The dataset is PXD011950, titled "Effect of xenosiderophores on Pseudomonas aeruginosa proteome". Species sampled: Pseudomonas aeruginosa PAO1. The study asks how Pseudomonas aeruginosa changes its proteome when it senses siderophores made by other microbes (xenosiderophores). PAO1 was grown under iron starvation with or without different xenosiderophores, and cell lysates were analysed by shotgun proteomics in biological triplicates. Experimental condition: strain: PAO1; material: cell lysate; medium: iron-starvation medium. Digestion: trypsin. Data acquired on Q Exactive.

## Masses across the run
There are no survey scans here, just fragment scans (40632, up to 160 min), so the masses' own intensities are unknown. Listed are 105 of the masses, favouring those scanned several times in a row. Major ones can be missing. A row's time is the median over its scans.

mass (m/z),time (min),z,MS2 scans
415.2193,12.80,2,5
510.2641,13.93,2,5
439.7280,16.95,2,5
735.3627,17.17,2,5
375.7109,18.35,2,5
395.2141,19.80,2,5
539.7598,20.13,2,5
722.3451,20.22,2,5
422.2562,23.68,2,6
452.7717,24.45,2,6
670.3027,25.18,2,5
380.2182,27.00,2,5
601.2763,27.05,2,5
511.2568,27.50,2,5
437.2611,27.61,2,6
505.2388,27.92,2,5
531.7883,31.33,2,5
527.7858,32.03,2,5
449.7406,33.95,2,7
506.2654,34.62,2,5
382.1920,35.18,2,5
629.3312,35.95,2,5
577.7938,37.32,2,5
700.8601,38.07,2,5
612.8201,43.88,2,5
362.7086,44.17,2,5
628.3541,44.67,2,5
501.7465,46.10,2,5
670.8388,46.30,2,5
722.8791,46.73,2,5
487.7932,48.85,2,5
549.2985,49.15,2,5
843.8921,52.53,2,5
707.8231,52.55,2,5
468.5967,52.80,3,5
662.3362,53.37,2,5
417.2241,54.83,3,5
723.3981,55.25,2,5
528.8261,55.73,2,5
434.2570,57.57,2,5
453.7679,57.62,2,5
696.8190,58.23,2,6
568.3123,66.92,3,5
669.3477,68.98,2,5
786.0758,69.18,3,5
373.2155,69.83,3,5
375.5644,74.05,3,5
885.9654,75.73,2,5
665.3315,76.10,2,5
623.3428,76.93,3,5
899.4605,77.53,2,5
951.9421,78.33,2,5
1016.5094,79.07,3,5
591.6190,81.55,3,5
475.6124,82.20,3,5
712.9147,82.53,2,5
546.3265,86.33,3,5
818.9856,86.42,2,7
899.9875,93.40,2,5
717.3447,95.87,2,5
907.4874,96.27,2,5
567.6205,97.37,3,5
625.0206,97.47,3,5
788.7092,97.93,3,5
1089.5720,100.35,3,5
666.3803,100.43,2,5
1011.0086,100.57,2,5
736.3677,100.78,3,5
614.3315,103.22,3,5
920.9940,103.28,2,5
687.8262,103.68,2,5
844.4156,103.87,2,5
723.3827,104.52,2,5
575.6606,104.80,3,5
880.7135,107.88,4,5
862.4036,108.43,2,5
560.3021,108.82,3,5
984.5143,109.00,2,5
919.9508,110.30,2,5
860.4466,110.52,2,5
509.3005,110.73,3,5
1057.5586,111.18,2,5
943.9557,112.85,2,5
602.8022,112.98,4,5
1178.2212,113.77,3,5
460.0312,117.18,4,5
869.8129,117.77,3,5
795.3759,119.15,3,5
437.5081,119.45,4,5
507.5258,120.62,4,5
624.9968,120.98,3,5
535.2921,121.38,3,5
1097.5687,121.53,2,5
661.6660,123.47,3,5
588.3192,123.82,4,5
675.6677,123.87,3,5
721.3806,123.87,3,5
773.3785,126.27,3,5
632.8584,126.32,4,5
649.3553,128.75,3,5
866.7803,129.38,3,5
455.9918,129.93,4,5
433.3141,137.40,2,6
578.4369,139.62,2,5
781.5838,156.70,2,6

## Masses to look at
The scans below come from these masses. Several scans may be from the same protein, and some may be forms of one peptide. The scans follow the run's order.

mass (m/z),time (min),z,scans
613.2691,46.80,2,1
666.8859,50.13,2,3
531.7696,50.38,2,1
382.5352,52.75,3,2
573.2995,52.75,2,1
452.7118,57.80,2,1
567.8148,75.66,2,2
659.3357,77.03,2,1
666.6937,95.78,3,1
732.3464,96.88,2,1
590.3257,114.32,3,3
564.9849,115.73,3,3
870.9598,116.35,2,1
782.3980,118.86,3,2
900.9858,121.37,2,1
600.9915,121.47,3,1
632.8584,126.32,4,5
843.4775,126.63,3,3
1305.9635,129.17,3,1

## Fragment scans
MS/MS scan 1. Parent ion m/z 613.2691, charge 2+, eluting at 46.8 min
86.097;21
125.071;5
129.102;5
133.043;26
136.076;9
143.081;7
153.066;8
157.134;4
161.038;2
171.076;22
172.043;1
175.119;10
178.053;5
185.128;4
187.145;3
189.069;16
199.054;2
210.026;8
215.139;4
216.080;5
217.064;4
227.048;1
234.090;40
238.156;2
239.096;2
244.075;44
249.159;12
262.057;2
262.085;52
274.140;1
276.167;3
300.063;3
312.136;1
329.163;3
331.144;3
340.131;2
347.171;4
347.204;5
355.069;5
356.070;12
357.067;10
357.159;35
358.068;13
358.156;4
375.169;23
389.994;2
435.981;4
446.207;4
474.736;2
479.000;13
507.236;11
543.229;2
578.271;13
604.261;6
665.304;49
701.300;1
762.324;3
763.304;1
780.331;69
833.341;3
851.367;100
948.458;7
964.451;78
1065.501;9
Match: C[+57.0215]TLADSAC[+57.0215]ATR, 99%
Identified fragments: 86.10 = L/I immonium | 133.04 = a1 | 157.13 = internal LA-CO | 175.12 = y1 | 185.13 = internal LA | 187.15 = internal TL-CO | 215.14 = internal TL | 234.09 = a2 | 244.08 = b2-H2O | 262.09 = b2 | 276.17 = y2 | 347.17 = a3 | 347.20 = y3 | 357.16 = b3-H2O | 375.17 = b3 | 446.21 = b4 | 507.24 = y4 | 543.23 = b5-H2O | 578.27 = y5 | 604.26 = parent-H2O++ | 665.30 = y6 | 762.32 = y7-H2O | 763.30 = y7-NH3 | 780.33 = y7 | 851.37 = y8 | 964.45 = y9 | 1065.50 = y10

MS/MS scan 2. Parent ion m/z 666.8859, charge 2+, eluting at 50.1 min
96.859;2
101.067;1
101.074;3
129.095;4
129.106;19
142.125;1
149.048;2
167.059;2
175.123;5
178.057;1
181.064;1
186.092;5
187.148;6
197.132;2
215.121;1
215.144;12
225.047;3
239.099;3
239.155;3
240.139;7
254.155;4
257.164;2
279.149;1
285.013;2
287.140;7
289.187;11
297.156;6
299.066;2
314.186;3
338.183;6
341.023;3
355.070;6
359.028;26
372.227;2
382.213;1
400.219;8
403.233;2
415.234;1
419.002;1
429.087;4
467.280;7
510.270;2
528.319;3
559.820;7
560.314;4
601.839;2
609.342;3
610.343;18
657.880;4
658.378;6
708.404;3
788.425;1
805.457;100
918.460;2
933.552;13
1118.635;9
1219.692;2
Match: ITGQKPVVTYAR, 99%
Identified fragments: 197.13 = b2-H2O | 372.23 = a4 | 382.21 = b4-H2O | 400.22 = b4 | 403.23 = y7++ | 415.23 = internal TGQK | 467.28 = y8++ | 510.27 = y4 | 528.32 = b5 | 559.82 = y10++ | 609.34 = y5 | 610.34 = y11++ | 657.88 = parent-H2O++ | 658.38 = parent-NH3++ | 708.40 = y6 | 788.43 = y7-NH3 | 805.46 = y7 | 933.55 = y8 | 1118.64 = y10 | 1219.69 = y11

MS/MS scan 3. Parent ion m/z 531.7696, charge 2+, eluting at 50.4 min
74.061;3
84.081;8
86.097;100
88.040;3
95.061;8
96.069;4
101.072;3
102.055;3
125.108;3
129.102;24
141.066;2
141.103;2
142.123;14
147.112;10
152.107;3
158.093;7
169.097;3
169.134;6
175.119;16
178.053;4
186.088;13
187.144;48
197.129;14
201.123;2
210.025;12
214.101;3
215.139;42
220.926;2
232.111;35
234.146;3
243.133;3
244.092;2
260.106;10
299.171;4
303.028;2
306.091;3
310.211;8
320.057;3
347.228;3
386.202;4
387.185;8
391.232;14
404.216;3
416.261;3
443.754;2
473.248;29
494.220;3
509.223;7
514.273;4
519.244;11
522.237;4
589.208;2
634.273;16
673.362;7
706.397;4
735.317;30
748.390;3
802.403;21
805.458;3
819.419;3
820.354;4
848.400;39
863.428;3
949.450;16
Match: LTLTDDQEK, 99%
Identified fragments: 74.06 = T immonium | 84.08 = K-NH3 immonium | 86.10 = L/I immonium | 88.04 = D immonium | 101.07 = Q immonium | 102.06 = E immonium | 129.10 = y1-H2O | 147.11 = y1 | 187.14 = a2 | 197.13 = b2-H2O | 215.14 = b2 | 244.09 = internal DQ | 310.21 = b3-H2O | 386.20 = y3-H2O | 387.19 = y3-NH3 | 404.22 = y3 | 519.24 = y4 | 634.27 = y5 | 735.32 = y6 | 848.40 = y7 | 949.45 = y8

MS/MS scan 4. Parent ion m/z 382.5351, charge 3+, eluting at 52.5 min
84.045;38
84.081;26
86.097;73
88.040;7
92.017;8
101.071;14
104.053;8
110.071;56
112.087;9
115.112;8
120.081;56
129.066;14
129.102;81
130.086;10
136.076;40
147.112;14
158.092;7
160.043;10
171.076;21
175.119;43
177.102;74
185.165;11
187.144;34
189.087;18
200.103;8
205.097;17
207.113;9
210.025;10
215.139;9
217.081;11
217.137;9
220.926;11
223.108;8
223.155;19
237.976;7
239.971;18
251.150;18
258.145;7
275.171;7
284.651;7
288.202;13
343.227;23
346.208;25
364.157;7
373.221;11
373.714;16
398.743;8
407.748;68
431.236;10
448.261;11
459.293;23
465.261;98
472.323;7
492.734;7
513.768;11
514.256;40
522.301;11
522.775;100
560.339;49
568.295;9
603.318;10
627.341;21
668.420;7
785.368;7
Match: TDDEGRALLR, 99%
Identified fragments: 84.05 = E-H2O immonium | 86.10 = L/I immonium | 88.04 = D immonium | 112.09 = R-NH3 immonium | 158.09 = y1-NH3 | 175.12 = y1 | 189.09 = a2 | 217.08 = b2 | 288.20 = y2 | 343.23 = y6++ | 364.16 = b7-H2O++ | 398.74 = y7-H2O++ | 407.75 = y7++ | 465.26 = y8++ | 472.32 = y4 | 513.77 = y9-H2O++ | 514.26 = y9-NH3++ | 522.78 = y9++ | 668.42 = y6-NH3

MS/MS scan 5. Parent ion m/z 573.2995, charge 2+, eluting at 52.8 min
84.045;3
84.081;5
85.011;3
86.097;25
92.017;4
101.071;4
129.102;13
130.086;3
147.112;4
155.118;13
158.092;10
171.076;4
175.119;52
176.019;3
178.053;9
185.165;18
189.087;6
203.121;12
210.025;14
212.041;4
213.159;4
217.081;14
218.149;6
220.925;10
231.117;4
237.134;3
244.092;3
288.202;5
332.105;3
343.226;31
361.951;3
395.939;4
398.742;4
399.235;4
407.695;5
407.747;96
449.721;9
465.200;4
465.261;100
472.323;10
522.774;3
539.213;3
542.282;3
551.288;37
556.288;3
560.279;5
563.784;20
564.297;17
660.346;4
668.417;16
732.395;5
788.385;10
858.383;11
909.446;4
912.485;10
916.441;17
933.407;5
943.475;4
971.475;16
Same neutral mass as scan 4, at another charge and at about the same time. The peaks in common include that scan's b2, y1, y2, y4, y6++, y7++, y8++ and y9++.
Match: TDDEGRALLR, 99%
Identified fragments: 84.05 = E-H2O immonium | 86.10 = L/I immonium | 158.09 = y1-NH3 | 175.12 = y1 | 189.09 = a2 | 217.08 = b2 | 288.20 = y2 | 332.11 = b3 | 343.23 = y6++ | 398.74 = y7-H2O++ | 399.24 = y7-NH3++ | 407.75 = y7++ | 465.26 = y8++ | 472.32 = y4 | 522.77 = y9++ | 564.30 = parent-H2O++ | 668.42 = y6-NH3 | 912.49 = y8-NH3 | 971.48 = b9

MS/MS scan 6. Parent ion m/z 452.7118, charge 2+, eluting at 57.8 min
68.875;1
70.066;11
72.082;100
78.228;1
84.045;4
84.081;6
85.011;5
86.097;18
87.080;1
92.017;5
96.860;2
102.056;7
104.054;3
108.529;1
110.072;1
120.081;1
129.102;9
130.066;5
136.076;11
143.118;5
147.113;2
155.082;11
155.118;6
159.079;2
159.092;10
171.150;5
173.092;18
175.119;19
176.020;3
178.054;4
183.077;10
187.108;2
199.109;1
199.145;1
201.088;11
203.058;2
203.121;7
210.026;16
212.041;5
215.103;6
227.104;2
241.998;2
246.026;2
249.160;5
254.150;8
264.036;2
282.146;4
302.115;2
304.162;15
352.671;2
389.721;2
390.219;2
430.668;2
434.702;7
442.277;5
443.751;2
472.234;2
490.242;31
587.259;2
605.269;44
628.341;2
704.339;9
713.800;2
Match: EAVDWER, 99%
Identified fragments: 72.08 = V immonium | 84.05 = E-H2O immonium | 102.06 = a1 | 159.09 = W immonium | 173.09 = a2 | 175.12 = y1 | 183.08 = b2-H2O | 187.11 = internal VD-CO | 201.09 = b2 | 215.10 = internal VD | 282.15 = b3-H2O | 302.12 = internal DW | 304.16 = y2 | 352.67 = y5++ | 472.23 = y3-H2O | 490.24 = y3 | 587.26 = y4-H2O | 605.27 = y4 | 704.34 = y5

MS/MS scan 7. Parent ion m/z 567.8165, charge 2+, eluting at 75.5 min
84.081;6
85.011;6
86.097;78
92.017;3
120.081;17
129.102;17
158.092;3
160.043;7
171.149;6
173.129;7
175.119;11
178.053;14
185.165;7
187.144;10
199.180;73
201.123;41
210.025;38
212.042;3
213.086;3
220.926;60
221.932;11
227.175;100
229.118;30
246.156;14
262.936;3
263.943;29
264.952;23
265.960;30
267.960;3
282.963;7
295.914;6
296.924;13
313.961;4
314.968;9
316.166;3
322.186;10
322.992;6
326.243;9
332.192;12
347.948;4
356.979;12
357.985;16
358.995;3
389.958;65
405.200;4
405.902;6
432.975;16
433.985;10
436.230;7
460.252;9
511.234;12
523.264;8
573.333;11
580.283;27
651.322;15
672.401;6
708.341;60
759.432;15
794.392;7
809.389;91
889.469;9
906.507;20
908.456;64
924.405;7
Match: ILVTGAGSGFGR, 99%
Identified fragments: 86.10 = L/I immonium | 120.08 = F immonium | 158.09 = y1-NH3 | 173.13 = internal VT-CO | 175.12 = y1 | 199.18 = a2 | 201.12 = internal VT | 227.18 = b2 | 326.24 = b3 | 405.20 = y9++ | 436.23 = y4 | 523.26 = y5 | 580.28 = y6 | 651.32 = y7 | 708.34 = y8 | 809.39 = y9 | 908.46 = y10
Likely co-fragmented peptide: VEFSVIQGQK [z=2] - 229.12 = b2 | 332.19 = y3 | 460.25 = y4 | 573.33 = y5 | 672.40 = y6 | 759.43 = y7 | 906.51 = y8

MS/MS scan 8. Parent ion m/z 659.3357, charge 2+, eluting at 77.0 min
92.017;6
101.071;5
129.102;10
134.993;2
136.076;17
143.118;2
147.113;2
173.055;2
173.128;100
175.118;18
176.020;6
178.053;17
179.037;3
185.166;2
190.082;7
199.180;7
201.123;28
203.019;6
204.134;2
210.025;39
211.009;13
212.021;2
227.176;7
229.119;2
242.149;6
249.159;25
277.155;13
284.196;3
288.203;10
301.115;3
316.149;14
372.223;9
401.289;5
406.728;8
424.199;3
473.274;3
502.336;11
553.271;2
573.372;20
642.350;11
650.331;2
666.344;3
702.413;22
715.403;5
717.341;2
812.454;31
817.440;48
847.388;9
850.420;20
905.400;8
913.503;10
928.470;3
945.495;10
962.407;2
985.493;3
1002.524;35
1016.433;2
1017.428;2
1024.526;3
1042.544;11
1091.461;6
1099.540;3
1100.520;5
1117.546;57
Match: SLDGQDEATILR, 99%
Identified fragments: 101.07 = Q immonium | 173.06 = internal DG | 173.13 = a2 | 175.12 = y1 | 199.18 = internal IL-CO | 201.12 = b2 | 227.18 = internal IL | 229.12 = internal LD | 288.20 = y2 | 301.12 = internal DGQ | 316.15 = b3 | 401.29 = y3 | 502.34 = y4 | 573.37 = y5 | 650.33 = parent-H2O++ | 702.41 = y6 | 817.44 = y7 | 928.47 = y8-NH3 | 945.50 = y8 | 985.49 = y9-NH3 | 1002.52 = y9 | 1099.54 = y10-H2O | 1100.52 = y10-NH3 | 1117.55 = y10
Likely co-fragmented peptide: GLIQGMEDTPAGK [z=2] - 147.11 = y1 | 204.13 = y2 | 284.20 = b3 | 372.22 = y4 | 473.27 = y5 | 717.34 = y7 | 905.40 = y9

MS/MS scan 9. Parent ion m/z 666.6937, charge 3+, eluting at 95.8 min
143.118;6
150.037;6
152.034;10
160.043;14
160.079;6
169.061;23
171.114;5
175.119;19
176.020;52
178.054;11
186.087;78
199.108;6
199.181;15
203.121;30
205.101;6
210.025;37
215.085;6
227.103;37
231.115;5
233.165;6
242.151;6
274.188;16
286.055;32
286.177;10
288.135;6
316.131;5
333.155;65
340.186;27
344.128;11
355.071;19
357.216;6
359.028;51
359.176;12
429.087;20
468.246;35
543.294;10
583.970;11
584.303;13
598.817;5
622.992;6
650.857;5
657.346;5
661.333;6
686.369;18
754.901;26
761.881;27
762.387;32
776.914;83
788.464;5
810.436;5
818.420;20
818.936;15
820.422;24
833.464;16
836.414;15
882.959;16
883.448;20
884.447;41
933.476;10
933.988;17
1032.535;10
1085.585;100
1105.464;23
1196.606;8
Match: GQFLPELQPEAGEKVVEK, 90%
Identified fragments: 169.06 = b2-NH3 | 186.09 = b2 | 316.13 = b3-NH3 | 333.16 = b3 | 340.19 = internal LPE | 357.22 = y3-H2O | 468.25 = internal PELQ | 543.29 = b5 | 598.82 = y11-NH3++ | 776.91 = y14++ | 833.46 = y15++ | 1085.59 = y10 | 1196.61 = y11-NH3

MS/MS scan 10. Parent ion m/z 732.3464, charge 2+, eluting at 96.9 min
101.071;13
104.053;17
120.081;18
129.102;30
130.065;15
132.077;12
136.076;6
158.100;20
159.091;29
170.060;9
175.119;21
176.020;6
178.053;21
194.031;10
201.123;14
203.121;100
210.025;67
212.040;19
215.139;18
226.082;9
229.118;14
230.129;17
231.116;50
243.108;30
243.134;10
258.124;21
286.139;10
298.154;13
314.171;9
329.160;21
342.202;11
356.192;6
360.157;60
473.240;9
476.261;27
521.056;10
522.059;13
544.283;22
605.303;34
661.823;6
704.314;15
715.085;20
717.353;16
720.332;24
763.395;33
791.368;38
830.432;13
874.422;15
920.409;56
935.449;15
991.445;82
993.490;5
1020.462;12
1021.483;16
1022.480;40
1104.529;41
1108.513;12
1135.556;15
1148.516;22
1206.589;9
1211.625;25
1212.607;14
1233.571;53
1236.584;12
Match: MVELAEADEGPFR, 99%
Identified fragments: 104.05 = M immonium | 120.08 = F immonium | 175.12 = y1 | 201.12 = internal VE-CO | 203.12 = a2 | 215.14 = internal EL-CO | 229.12 = internal VE | 231.12 = b2 | 243.13 = internal EL | 314.17 = internal ELA | 342.20 = internal VEL | 360.16 = b3 | 473.24 = b4 | 476.26 = y4 | 544.28 = b5 | 605.30 = y5 | 720.33 = y6 | 791.37 = y7 | 920.41 = y8 | 991.45 = y9 | 1104.53 = y10 | 1233.57 = y11
Likely co-fragmented peptide: WAALSGDPQDIYK [z=2] - 258.12 = b2 | 329.16 = b3 | 763.40 = y6 | 935.45 = y8 | 1022.48 = y9 | 1135.56 = y10

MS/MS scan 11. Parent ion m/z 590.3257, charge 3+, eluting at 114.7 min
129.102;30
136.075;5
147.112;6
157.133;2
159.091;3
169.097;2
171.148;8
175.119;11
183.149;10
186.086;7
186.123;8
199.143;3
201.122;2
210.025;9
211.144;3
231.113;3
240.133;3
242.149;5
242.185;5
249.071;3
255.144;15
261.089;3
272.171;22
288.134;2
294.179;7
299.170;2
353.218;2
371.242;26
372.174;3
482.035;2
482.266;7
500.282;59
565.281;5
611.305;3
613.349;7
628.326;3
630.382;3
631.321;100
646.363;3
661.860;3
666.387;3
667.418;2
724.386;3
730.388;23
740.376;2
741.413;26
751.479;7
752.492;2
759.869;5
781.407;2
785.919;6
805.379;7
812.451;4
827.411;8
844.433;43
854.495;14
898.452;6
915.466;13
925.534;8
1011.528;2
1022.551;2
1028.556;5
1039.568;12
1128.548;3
Match: LKEELQLANVMEVPR, 98%
Identified fragments: 175.12 = y1 | 186.09 = internal AN | 186.12 = y3++ | 231.11 = internal VM | 242.15 = internal LQ | 242.19 = b2 | 255.14 = y2-NH3 | 261.09 = internal ME | 272.17 = y2 | 299.17 = internal LAN | 353.22 = b3-H2O | 371.24 = y3 | 372.17 = internal EEL | 500.28 = y4 | 613.35 = b5 | 631.32 = y5 | 724.39 = b6-NH3 | 730.39 = y6 | 741.41 = b6 | 827.41 = y7-NH3 | 844.43 = y7 | 854.50 = b7 | 898.45 = y8-NH3 | 915.47 = y8 | 925.53 = b8 | 1011.53 = y9-NH3 | 1022.55 = b9-NH3 | 1028.56 = y9 | 1039.57 = b9

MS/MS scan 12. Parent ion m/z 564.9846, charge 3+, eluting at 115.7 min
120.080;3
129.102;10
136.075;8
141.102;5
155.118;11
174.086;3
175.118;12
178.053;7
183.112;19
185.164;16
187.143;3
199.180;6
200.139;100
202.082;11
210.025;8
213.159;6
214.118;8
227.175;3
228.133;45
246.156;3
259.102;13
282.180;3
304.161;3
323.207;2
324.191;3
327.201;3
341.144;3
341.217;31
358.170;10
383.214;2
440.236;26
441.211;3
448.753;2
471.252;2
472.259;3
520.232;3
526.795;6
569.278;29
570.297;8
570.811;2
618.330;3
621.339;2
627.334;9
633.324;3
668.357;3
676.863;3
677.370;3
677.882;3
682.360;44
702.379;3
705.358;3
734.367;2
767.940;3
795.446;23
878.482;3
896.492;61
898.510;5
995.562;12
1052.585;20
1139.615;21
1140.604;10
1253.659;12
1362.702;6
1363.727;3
Match: NLLVNSGVTLLEGHAR, 99%
Identified fragments: 174.09 = internal NS-CO | 175.12 = y1 | 185.16 = internal LV-CO | 199.18 = internal LL-CO | 200.14 = a2 | 202.08 = internal NS | 213.16 = internal LV | 214.12 = internal VN | 227.18 = internal LL | 228.13 = b2 | 246.16 = y2 | 259.10 = internal NSG | 323.21 = b3-H2O | 324.19 = b3-NH3 | 327.20 = internal LVN | 341.22 = b3 | 358.17 = internal VNSG | 383.21 = y3 | 440.24 = y4 | 448.75 = y8++ | 526.80 = y10++ | 569.28 = y5 | 618.33 = y12-H2O++ | 627.33 = y12++ | 668.36 = y13-NH3++ | 676.86 = y13++ | 677.37 = y13++ M+1 | 682.36 = y6 | 795.45 = y7 | 878.48 = y8-H2O | 896.49 = y8 | 995.56 = y9 | 1052.59 = y10 | 1139.62 = y11 | 1253.66 = y12

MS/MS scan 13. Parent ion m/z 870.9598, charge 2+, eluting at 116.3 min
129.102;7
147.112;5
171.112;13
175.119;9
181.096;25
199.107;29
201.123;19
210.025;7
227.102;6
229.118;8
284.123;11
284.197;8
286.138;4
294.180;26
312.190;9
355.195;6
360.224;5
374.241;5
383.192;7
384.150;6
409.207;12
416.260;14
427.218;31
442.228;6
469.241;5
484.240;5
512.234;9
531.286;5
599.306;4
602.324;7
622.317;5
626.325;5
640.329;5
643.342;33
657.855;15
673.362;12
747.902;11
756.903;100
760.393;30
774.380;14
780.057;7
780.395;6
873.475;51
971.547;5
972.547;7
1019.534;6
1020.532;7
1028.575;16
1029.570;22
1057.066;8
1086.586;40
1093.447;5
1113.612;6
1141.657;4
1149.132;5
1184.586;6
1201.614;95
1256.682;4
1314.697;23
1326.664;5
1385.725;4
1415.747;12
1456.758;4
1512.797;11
Match: DIPTLN[+0.9840]GGVLSAADLQR, 99%
Identified fragments: 171.11 = internal PT-CO | 175.12 = y1 | 181.10 = internal PT-H2O | 199.11 = internal PT | 201.12 = a2 | 229.12 = b2 | 286.14 = internal LN[+0.9840]G | 294.18 = internal IPT-H2O | 312.19 = internal IPT | 409.21 = b4-H2O | 416.26 = y3 | 427.22 = b4 | 484.24 = internal PTLN[+0.9840]G | 531.29 = y4 | 602.32 = y5 | 657.86 = y13++ | 673.36 = y6 | 747.90 = y15-H2O++ | 756.90 = y15++ | 760.39 = y7 | 873.48 = y8 | 972.55 = y9 | 1029.57 = y10 | 1086.59 = y11 | 1184.59 = y12-NH3 | 1201.61 = y12 | 1314.70 = y13 | 1415.75 = y14 | 1512.80 = y15

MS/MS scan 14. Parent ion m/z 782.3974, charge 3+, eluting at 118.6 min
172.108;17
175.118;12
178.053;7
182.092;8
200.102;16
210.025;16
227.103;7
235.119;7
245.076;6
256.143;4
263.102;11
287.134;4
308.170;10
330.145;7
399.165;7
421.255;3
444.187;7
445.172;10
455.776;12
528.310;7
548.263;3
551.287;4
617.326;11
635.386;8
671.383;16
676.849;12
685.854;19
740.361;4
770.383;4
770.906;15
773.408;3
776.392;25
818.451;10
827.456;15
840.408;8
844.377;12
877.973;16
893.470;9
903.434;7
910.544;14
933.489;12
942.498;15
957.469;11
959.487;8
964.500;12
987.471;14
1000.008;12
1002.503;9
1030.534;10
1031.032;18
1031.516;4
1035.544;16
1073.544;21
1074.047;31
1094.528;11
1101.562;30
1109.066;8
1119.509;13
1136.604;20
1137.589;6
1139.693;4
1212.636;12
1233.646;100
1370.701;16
Match: QAFDETIGIHPTAAEEFVTLR, 99%
Identified fragments: 172.11 = a2 | 175.12 = y1 | 182.09 = b2-H2O | 200.10 = b2 | 235.12 = internal HP | 245.08 = internal DE | 263.10 = internal FD | 308.17 = internal GIH | 330.15 = b3-NH3 | 421.26 = internal IGIH | 444.19 = b4-H2O | 445.17 = b4-NH3 | 548.26 = b10-NH3++ | 617.33 = y11++ | 635.39 = y5 | 676.85 = y12-H2O++ | 685.85 = y12++ | 770.91 = y14++ | 776.39 = parent-H2O+++ | 818.45 = y15-H2O++ | 827.46 = y15++ | 844.38 = b8-H2O | 877.97 = y16++ | 893.47 = y7 | 933.49 = y17-H2O++ | 942.50 = y17++ | 957.47 = b9-H2O | 964.50 = y8 | 1000.01 = y18++ | 1035.54 = y9 | 1073.54 = y19++ | 1074.05 = y19++ M+1 | 1094.53 = b10-H2O | 1109.07 = y20++ | 1233.65 = y11 | 1370.70 = y12

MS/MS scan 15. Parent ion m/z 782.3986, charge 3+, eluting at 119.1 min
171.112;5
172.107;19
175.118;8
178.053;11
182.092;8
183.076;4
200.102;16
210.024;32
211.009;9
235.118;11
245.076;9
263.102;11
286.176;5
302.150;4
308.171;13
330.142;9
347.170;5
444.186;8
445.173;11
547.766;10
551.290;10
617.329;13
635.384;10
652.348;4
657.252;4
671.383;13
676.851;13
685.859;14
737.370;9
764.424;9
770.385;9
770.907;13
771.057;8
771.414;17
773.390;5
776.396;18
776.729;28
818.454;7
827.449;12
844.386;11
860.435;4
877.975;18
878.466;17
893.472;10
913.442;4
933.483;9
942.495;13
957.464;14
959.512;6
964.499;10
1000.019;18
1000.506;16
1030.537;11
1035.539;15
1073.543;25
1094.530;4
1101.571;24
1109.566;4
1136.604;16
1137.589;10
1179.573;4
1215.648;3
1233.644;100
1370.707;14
The same precursor as scan 14 and at about the same time. Recurring here: that scan's y12, y12++, y14++, y15++, y16++, y17++, y18++ and y19++.
Match: QAFDETIGIHPTAAEEFVTLR, 99%
Identified fragments: 171.11 = internal IG | 172.11 = a2 | 175.12 = y1 | 182.09 = b2-H2O | 183.08 = b2-NH3 | 200.10 = b2 | 235.12 = internal HP | 245.08 = internal DE | 263.10 = internal FD | 308.17 = internal GIH | 330.14 = b3-NH3 | 347.17 = b3 | 444.19 = b4-H2O | 445.17 = b4-NH3 | 547.77 = b10-H2O++ | 617.33 = y11++ | 635.38 = y5 | 676.85 = y12-H2O++ | 685.86 = y12++ | 764.42 = y6 | 770.91 = y14++ | 771.41 = y14++ M+1 | 776.40 = parent-H2O+++ | 776.73 = parent-NH3+++ | 818.45 = y15-H2O++ | 827.45 = y15++ | 844.39 = b8-H2O | 877.98 = y16++ | 893.47 = y7 | 933.48 = y17-H2O++ | 942.50 = y17++ | 957.46 = b9-H2O | 964.50 = y8 | 1000.02 = y18++ | 1035.54 = y9 | 1073.54 = y19++ | 1094.53 = b10-H2O | 1136.60 = y10 | 1215.65 = y11-H2O | 1233.64 = y11 | 1370.71 = y12

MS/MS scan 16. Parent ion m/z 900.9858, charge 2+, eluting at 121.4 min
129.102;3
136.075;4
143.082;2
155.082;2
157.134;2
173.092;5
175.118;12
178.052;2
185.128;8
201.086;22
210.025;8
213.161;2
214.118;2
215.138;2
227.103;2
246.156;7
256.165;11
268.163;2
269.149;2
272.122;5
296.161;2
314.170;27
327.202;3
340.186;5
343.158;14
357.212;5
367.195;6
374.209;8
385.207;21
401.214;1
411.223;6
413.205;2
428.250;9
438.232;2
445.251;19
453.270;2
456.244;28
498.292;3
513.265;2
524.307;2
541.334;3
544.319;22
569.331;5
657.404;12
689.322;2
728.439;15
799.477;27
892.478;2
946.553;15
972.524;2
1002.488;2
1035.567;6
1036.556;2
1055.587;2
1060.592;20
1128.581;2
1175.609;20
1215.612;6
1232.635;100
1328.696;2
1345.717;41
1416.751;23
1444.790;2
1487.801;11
Match: AEIAALGDNFAAIVAQAR, 99%
Identified fragments: 143.08 = internal AA | 157.13 = internal IA-CO | 173.09 = a2 | 175.12 = y1 | 185.13 = internal IA | 201.09 = b2 | 213.16 = internal IV | 246.16 = y2 | 256.17 = internal IAA | 296.16 = b3-H2O | 314.17 = b3 | 357.21 = a4 | 367.20 = b4-H2O | 385.21 = b4 | 428.25 = a5 | 438.23 = b5-H2O | 445.25 = y4 | 456.24 = b5 | 541.33 = a6 | 544.32 = y5 | 569.33 = b6 | 657.40 = y6 | 728.44 = y7 | 799.48 = y8 | 946.55 = y9 | 1002.49 = b10 | 1060.59 = y10 | 1175.61 = y11 | 1215.61 = y12-NH3 | 1232.64 = y12 | 1328.70 = y13-NH3 | 1345.72 = y13 | 1416.75 = y14 | 1487.80 = y15

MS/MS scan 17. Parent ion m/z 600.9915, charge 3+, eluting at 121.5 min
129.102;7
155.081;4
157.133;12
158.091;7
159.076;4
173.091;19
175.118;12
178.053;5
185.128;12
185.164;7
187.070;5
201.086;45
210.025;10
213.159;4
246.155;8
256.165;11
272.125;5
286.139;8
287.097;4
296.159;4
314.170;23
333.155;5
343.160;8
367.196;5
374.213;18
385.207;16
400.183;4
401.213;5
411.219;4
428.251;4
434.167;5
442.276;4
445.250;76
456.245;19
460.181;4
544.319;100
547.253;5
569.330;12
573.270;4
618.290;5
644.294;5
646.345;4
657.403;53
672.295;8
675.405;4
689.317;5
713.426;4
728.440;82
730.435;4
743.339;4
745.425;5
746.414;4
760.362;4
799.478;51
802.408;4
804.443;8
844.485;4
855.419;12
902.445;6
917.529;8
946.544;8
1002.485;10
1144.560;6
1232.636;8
Same neutral mass as scan 16, at another charge and at about the same time. Shared peaks include scan 16's y2, y4, y5, y6, y7, y8, y9 and y12.
Match: AEIAALGDNFAAIVAQAR, 99%
Identified fragments: 157.13 = internal IA-CO | 158.09 = y1-NH3 | 173.09 = a2 | 175.12 = y1 | 185.13 = internal IA | 185.16 = internal IV-CO | 201.09 = b2 | 213.16 = internal IV | 246.16 = y2 | 256.17 = internal IAA | 286.14 = internal LGD | 287.10 = internal GDN | 296.16 = b3-H2O | 314.17 = b3 | 333.16 = internal NFA | 367.20 = b4-H2O | 374.21 = y3 | 385.21 = b4 | 400.18 = internal LGDN | 428.25 = a5 | 434.17 = internal GDNF | 445.25 = y4 | 456.25 = b5 | 544.32 = y5 | 569.33 = b6 | 657.40 = y6 | 728.44 = y7 | 799.48 = y8 | 855.42 = b9 | 946.54 = y9 | 1002.49 = b10 | 1144.56 = b12 | 1232.64 = y12

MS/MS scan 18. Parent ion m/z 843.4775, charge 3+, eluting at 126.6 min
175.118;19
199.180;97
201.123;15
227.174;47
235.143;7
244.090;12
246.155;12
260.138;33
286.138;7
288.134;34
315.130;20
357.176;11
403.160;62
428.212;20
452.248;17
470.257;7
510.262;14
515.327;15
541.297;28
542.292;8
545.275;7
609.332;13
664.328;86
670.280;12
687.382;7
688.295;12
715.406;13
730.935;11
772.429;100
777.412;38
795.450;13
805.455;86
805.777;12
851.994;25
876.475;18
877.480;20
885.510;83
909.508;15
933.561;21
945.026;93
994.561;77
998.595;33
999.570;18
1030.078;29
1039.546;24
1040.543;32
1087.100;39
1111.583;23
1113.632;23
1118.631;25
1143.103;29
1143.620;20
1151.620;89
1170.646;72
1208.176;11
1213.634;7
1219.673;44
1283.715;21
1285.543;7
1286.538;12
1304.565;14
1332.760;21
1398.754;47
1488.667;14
Relative to scan 2, this peptide measures about 1195.65 Da heavier. Shared peaks include scan 2's y4, y5, y7, y10 and y11. Moved by the same mass, divided by the ion's charge: that scan's y11++ to 1208.18 (y22++ here).
Match: IIENAVADLEKITGQKPVVTYAR, 99%
Identified fragments: 175.12 = y1 | 199.18 = a2 | 201.12 = internal VT | 227.17 = b2 | 244.09 = internal EN | 246.16 = y2 | 286.14 = internal VAD | 315.13 = internal ENA | 357.18 = internal IEN | 428.21 = internal IENA | 452.25 = b4-H2O | 470.26 = b4 | 510.26 = y4 | 541.30 = b5 | 609.33 = y5 | 730.94 = y13++ | 795.45 = y14++ | 805.46 = y7 | 805.78 = y22+++ | 851.99 = y15++ | 909.51 = y16++ | 945.03 = y17++ | 994.56 = y18++ | 1030.08 = y19++ | 1087.10 = y20++ | 1118.63 = y10 | 1143.10 = y21-NH3++ | 1151.62 = y21++ | 1208.18 = y22++ | 1219.67 = y11 | 1332.76 = y12
Likely co-fragmented peptide: GDQSEWERDISLAYVIPDGTFK [z=3] - 664.33 = y6 | 777.41 = y7 | 876.48 = y8 | 1039.55 = y9

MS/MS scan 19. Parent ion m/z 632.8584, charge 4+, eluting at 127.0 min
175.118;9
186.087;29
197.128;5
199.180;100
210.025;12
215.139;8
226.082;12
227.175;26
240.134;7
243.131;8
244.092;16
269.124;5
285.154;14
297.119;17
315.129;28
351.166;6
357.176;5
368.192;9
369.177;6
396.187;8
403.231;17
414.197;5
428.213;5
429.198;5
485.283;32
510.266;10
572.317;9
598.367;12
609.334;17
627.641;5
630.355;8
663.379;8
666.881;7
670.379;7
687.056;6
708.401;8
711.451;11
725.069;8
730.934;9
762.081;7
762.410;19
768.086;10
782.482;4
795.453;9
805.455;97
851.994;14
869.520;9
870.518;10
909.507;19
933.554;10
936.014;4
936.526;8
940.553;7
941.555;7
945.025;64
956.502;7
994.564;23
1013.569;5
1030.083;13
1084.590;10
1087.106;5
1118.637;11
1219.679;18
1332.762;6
The same neutral mass as scan 18, at another charge and at about the same time. The peaks in common include that scan's y13++, y14++, y15++, y16++, y17++, y18++, y19++ and y20++.
Match: IIENAVADLEKITGQKPVVTYAR, 99%
Identified fragments: 175.12 = y1 | 186.09 = internal NA | 197.13 = internal PV | 199.18 = a2 | 215.14 = internal IT | 226.08 = internal EN-H2O | 227.18 = b2 | 244.09 = internal EN | 285.15 = internal NAV | 297.12 = internal ENA-H2O | 315.13 = internal ENA | 357.18 = internal IEN | 403.23 = y7++ | 414.20 = internal ENAV | 428.21 = internal IENA | 429.20 = internal ADLE | 510.27 = y4 | 609.33 = y5 | 630.36 = y17+++ | 663.38 = y18+++ | 666.88 = y12++ | 687.06 = y19+++ | 708.40 = y6 | 725.07 = y20+++ | 730.93 = y13++ | 768.09 = y21+++ | 795.45 = y14++ | 805.46 = y7 | 851.99 = y15++ | 909.51 = y16++ | 933.55 = y8 | 936.01 = y17-H2O++ | 936.53 = y17-NH3++ | 945.03 = y17++ | 994.56 = y18++ | 1030.08 = y19++ | 1087.11 = y20++ | 1118.64 = y10 | 1219.68 = y11 | 1332.76 = y12

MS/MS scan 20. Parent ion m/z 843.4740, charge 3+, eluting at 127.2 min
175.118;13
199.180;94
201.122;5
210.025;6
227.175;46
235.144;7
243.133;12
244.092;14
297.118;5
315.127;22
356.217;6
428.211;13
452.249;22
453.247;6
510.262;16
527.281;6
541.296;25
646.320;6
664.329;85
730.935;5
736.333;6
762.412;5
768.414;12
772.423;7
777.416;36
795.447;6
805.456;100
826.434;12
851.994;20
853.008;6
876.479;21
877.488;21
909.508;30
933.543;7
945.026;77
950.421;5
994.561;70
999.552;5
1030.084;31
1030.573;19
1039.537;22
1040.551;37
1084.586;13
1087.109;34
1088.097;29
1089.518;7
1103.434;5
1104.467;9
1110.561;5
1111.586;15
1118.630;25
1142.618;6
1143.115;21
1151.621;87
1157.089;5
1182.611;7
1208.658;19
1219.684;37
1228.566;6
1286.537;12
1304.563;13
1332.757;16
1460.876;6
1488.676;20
The same neutral mass as scan 19, in a different charge state and at about the same time. Shared peaks include that scan's y13++, y14++, y15++, y16++, y17++, y18++, y19++ and y20++.
Match: IIENAVADLEKITGQKPVVTYAR, 99%
Identified fragments: 175.12 = y1 | 199.18 = a2 | 201.12 = internal VT | 227.18 = b2 | 243.13 = internal IE | 244.09 = internal EN | 297.12 = internal ENA-H2O | 315.13 = internal ENA | 356.22 = b3 | 428.21 = internal IENA | 452.25 = b4-H2O | 510.26 = y4 | 541.30 = b5 | 730.94 = y13++ | 795.45 = y14++ | 805.46 = y7 | 826.43 = b8 | 851.99 = y15++ | 909.51 = y16++ | 933.54 = y8 | 945.03 = y17++ | 994.56 = y18++ | 1030.08 = y19++ | 1087.11 = y20++ | 1118.63 = y10 | 1142.62 = y21-H2O++ | 1143.12 = y21-NH3++ | 1151.62 = y21++ | 1219.68 = y11 | 1332.76 = y12
Likely co-fragmented peptide: GDQSEWERDISLAYVIPDGTFK [z=3] - 664.33 = y6 | 777.42 = y7 | 876.48 = y8 | 1039.54 = y9 | 1103.43 = b9

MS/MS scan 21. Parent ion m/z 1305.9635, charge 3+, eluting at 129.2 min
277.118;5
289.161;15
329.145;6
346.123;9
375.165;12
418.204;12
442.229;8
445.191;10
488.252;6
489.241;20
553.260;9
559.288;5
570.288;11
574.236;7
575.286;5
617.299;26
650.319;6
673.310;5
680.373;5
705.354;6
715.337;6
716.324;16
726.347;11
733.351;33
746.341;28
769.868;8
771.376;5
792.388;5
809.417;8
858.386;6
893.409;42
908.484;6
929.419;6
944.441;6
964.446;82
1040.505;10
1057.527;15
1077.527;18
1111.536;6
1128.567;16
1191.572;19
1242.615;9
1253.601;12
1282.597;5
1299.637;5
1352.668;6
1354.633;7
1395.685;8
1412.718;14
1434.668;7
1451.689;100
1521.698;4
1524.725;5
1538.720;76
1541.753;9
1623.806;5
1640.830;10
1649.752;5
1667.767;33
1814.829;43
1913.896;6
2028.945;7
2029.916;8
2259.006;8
Match: unknown

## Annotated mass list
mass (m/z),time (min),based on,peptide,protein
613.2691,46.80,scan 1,C[+57.0215]TLADSAC[+57.0215]ATR,Isochorismatase-like domain-containing protein (Q9I348)
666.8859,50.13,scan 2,ITGQKPVVTYAR,rplE
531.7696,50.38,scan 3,LTLTDDQEK,gor
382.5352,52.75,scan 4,TDDEGRALLR,rplE
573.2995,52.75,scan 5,TDDEGRALLR,rplE
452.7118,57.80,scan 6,EAVDWER,Uncharacterized protein (Q9I020)
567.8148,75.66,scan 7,ILVTGAGSGFGR,Probable short-chain dehydrogenase (Q9I414)
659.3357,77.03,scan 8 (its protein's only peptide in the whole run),SLDGQDEATILR,DUF2292 domain-containing protein (Q9I6K6) (rests on one peptide)
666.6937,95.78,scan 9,GQFLPELQPEAGEKVVEK,Isochorismatase-like domain-containing protein (Q9I348)
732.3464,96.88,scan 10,MVELAEADEGPFR,Probable short-chain dehydrogenase (Q9I414)
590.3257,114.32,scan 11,LKEELQLANVMEVPR,rplE
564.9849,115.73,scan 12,NLLVNSGVTLLEGHAR,gor
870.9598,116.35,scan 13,DIPTLN[+0.9840]GGVLSAADLQR,Isochorismatase-like domain-containing protein (Q9I348)
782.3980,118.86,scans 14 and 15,QAFDETIGIHPTAAEEFVTLR,gor
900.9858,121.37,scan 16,AEIAALGDNFAAIVAQAR,Isochorismatase-like domain-containing protein (Q9I348)
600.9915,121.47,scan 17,AEIAALGDNFAAIVAQAR,Isochorismatase-like domain-containing protein (Q9I348)
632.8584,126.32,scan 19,IIENAVADLEKITGQKPVVTYAR,rplE
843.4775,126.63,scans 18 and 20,IIENAVADLEKITGQKPVVTYAR,rplE
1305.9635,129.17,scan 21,no label,-

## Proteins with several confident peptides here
- Scans 1, 9, 13, 16 and 17: 4 peptides of Isochorismatase-like domain-containing protein (PA1677, Q9I348). These scans cover residues 85-102 and 150-195 of its 198 residues.
- Scans 2, 4, 5, 11, 18, 19 and 20: 4 peptides of Large ribosomal subunit protein uL5 (rplE, Q9HWE7). These scans cover residues 16-30, 49-71 and 162-171 of its 179 residues.
- Scans 3, 12, 14 and 15: 3 peptides of Glutathione reductase (gor, P23189). These scans cover residues 100-115, 377-385 and 427-447 of its 451 residues.
- Scans 7 and 10: 2 peptides of Probable short-chain dehydrogenase (PA1330, Q9I414). These scans cover residues 6-17 and 224-236 of its 259 residues.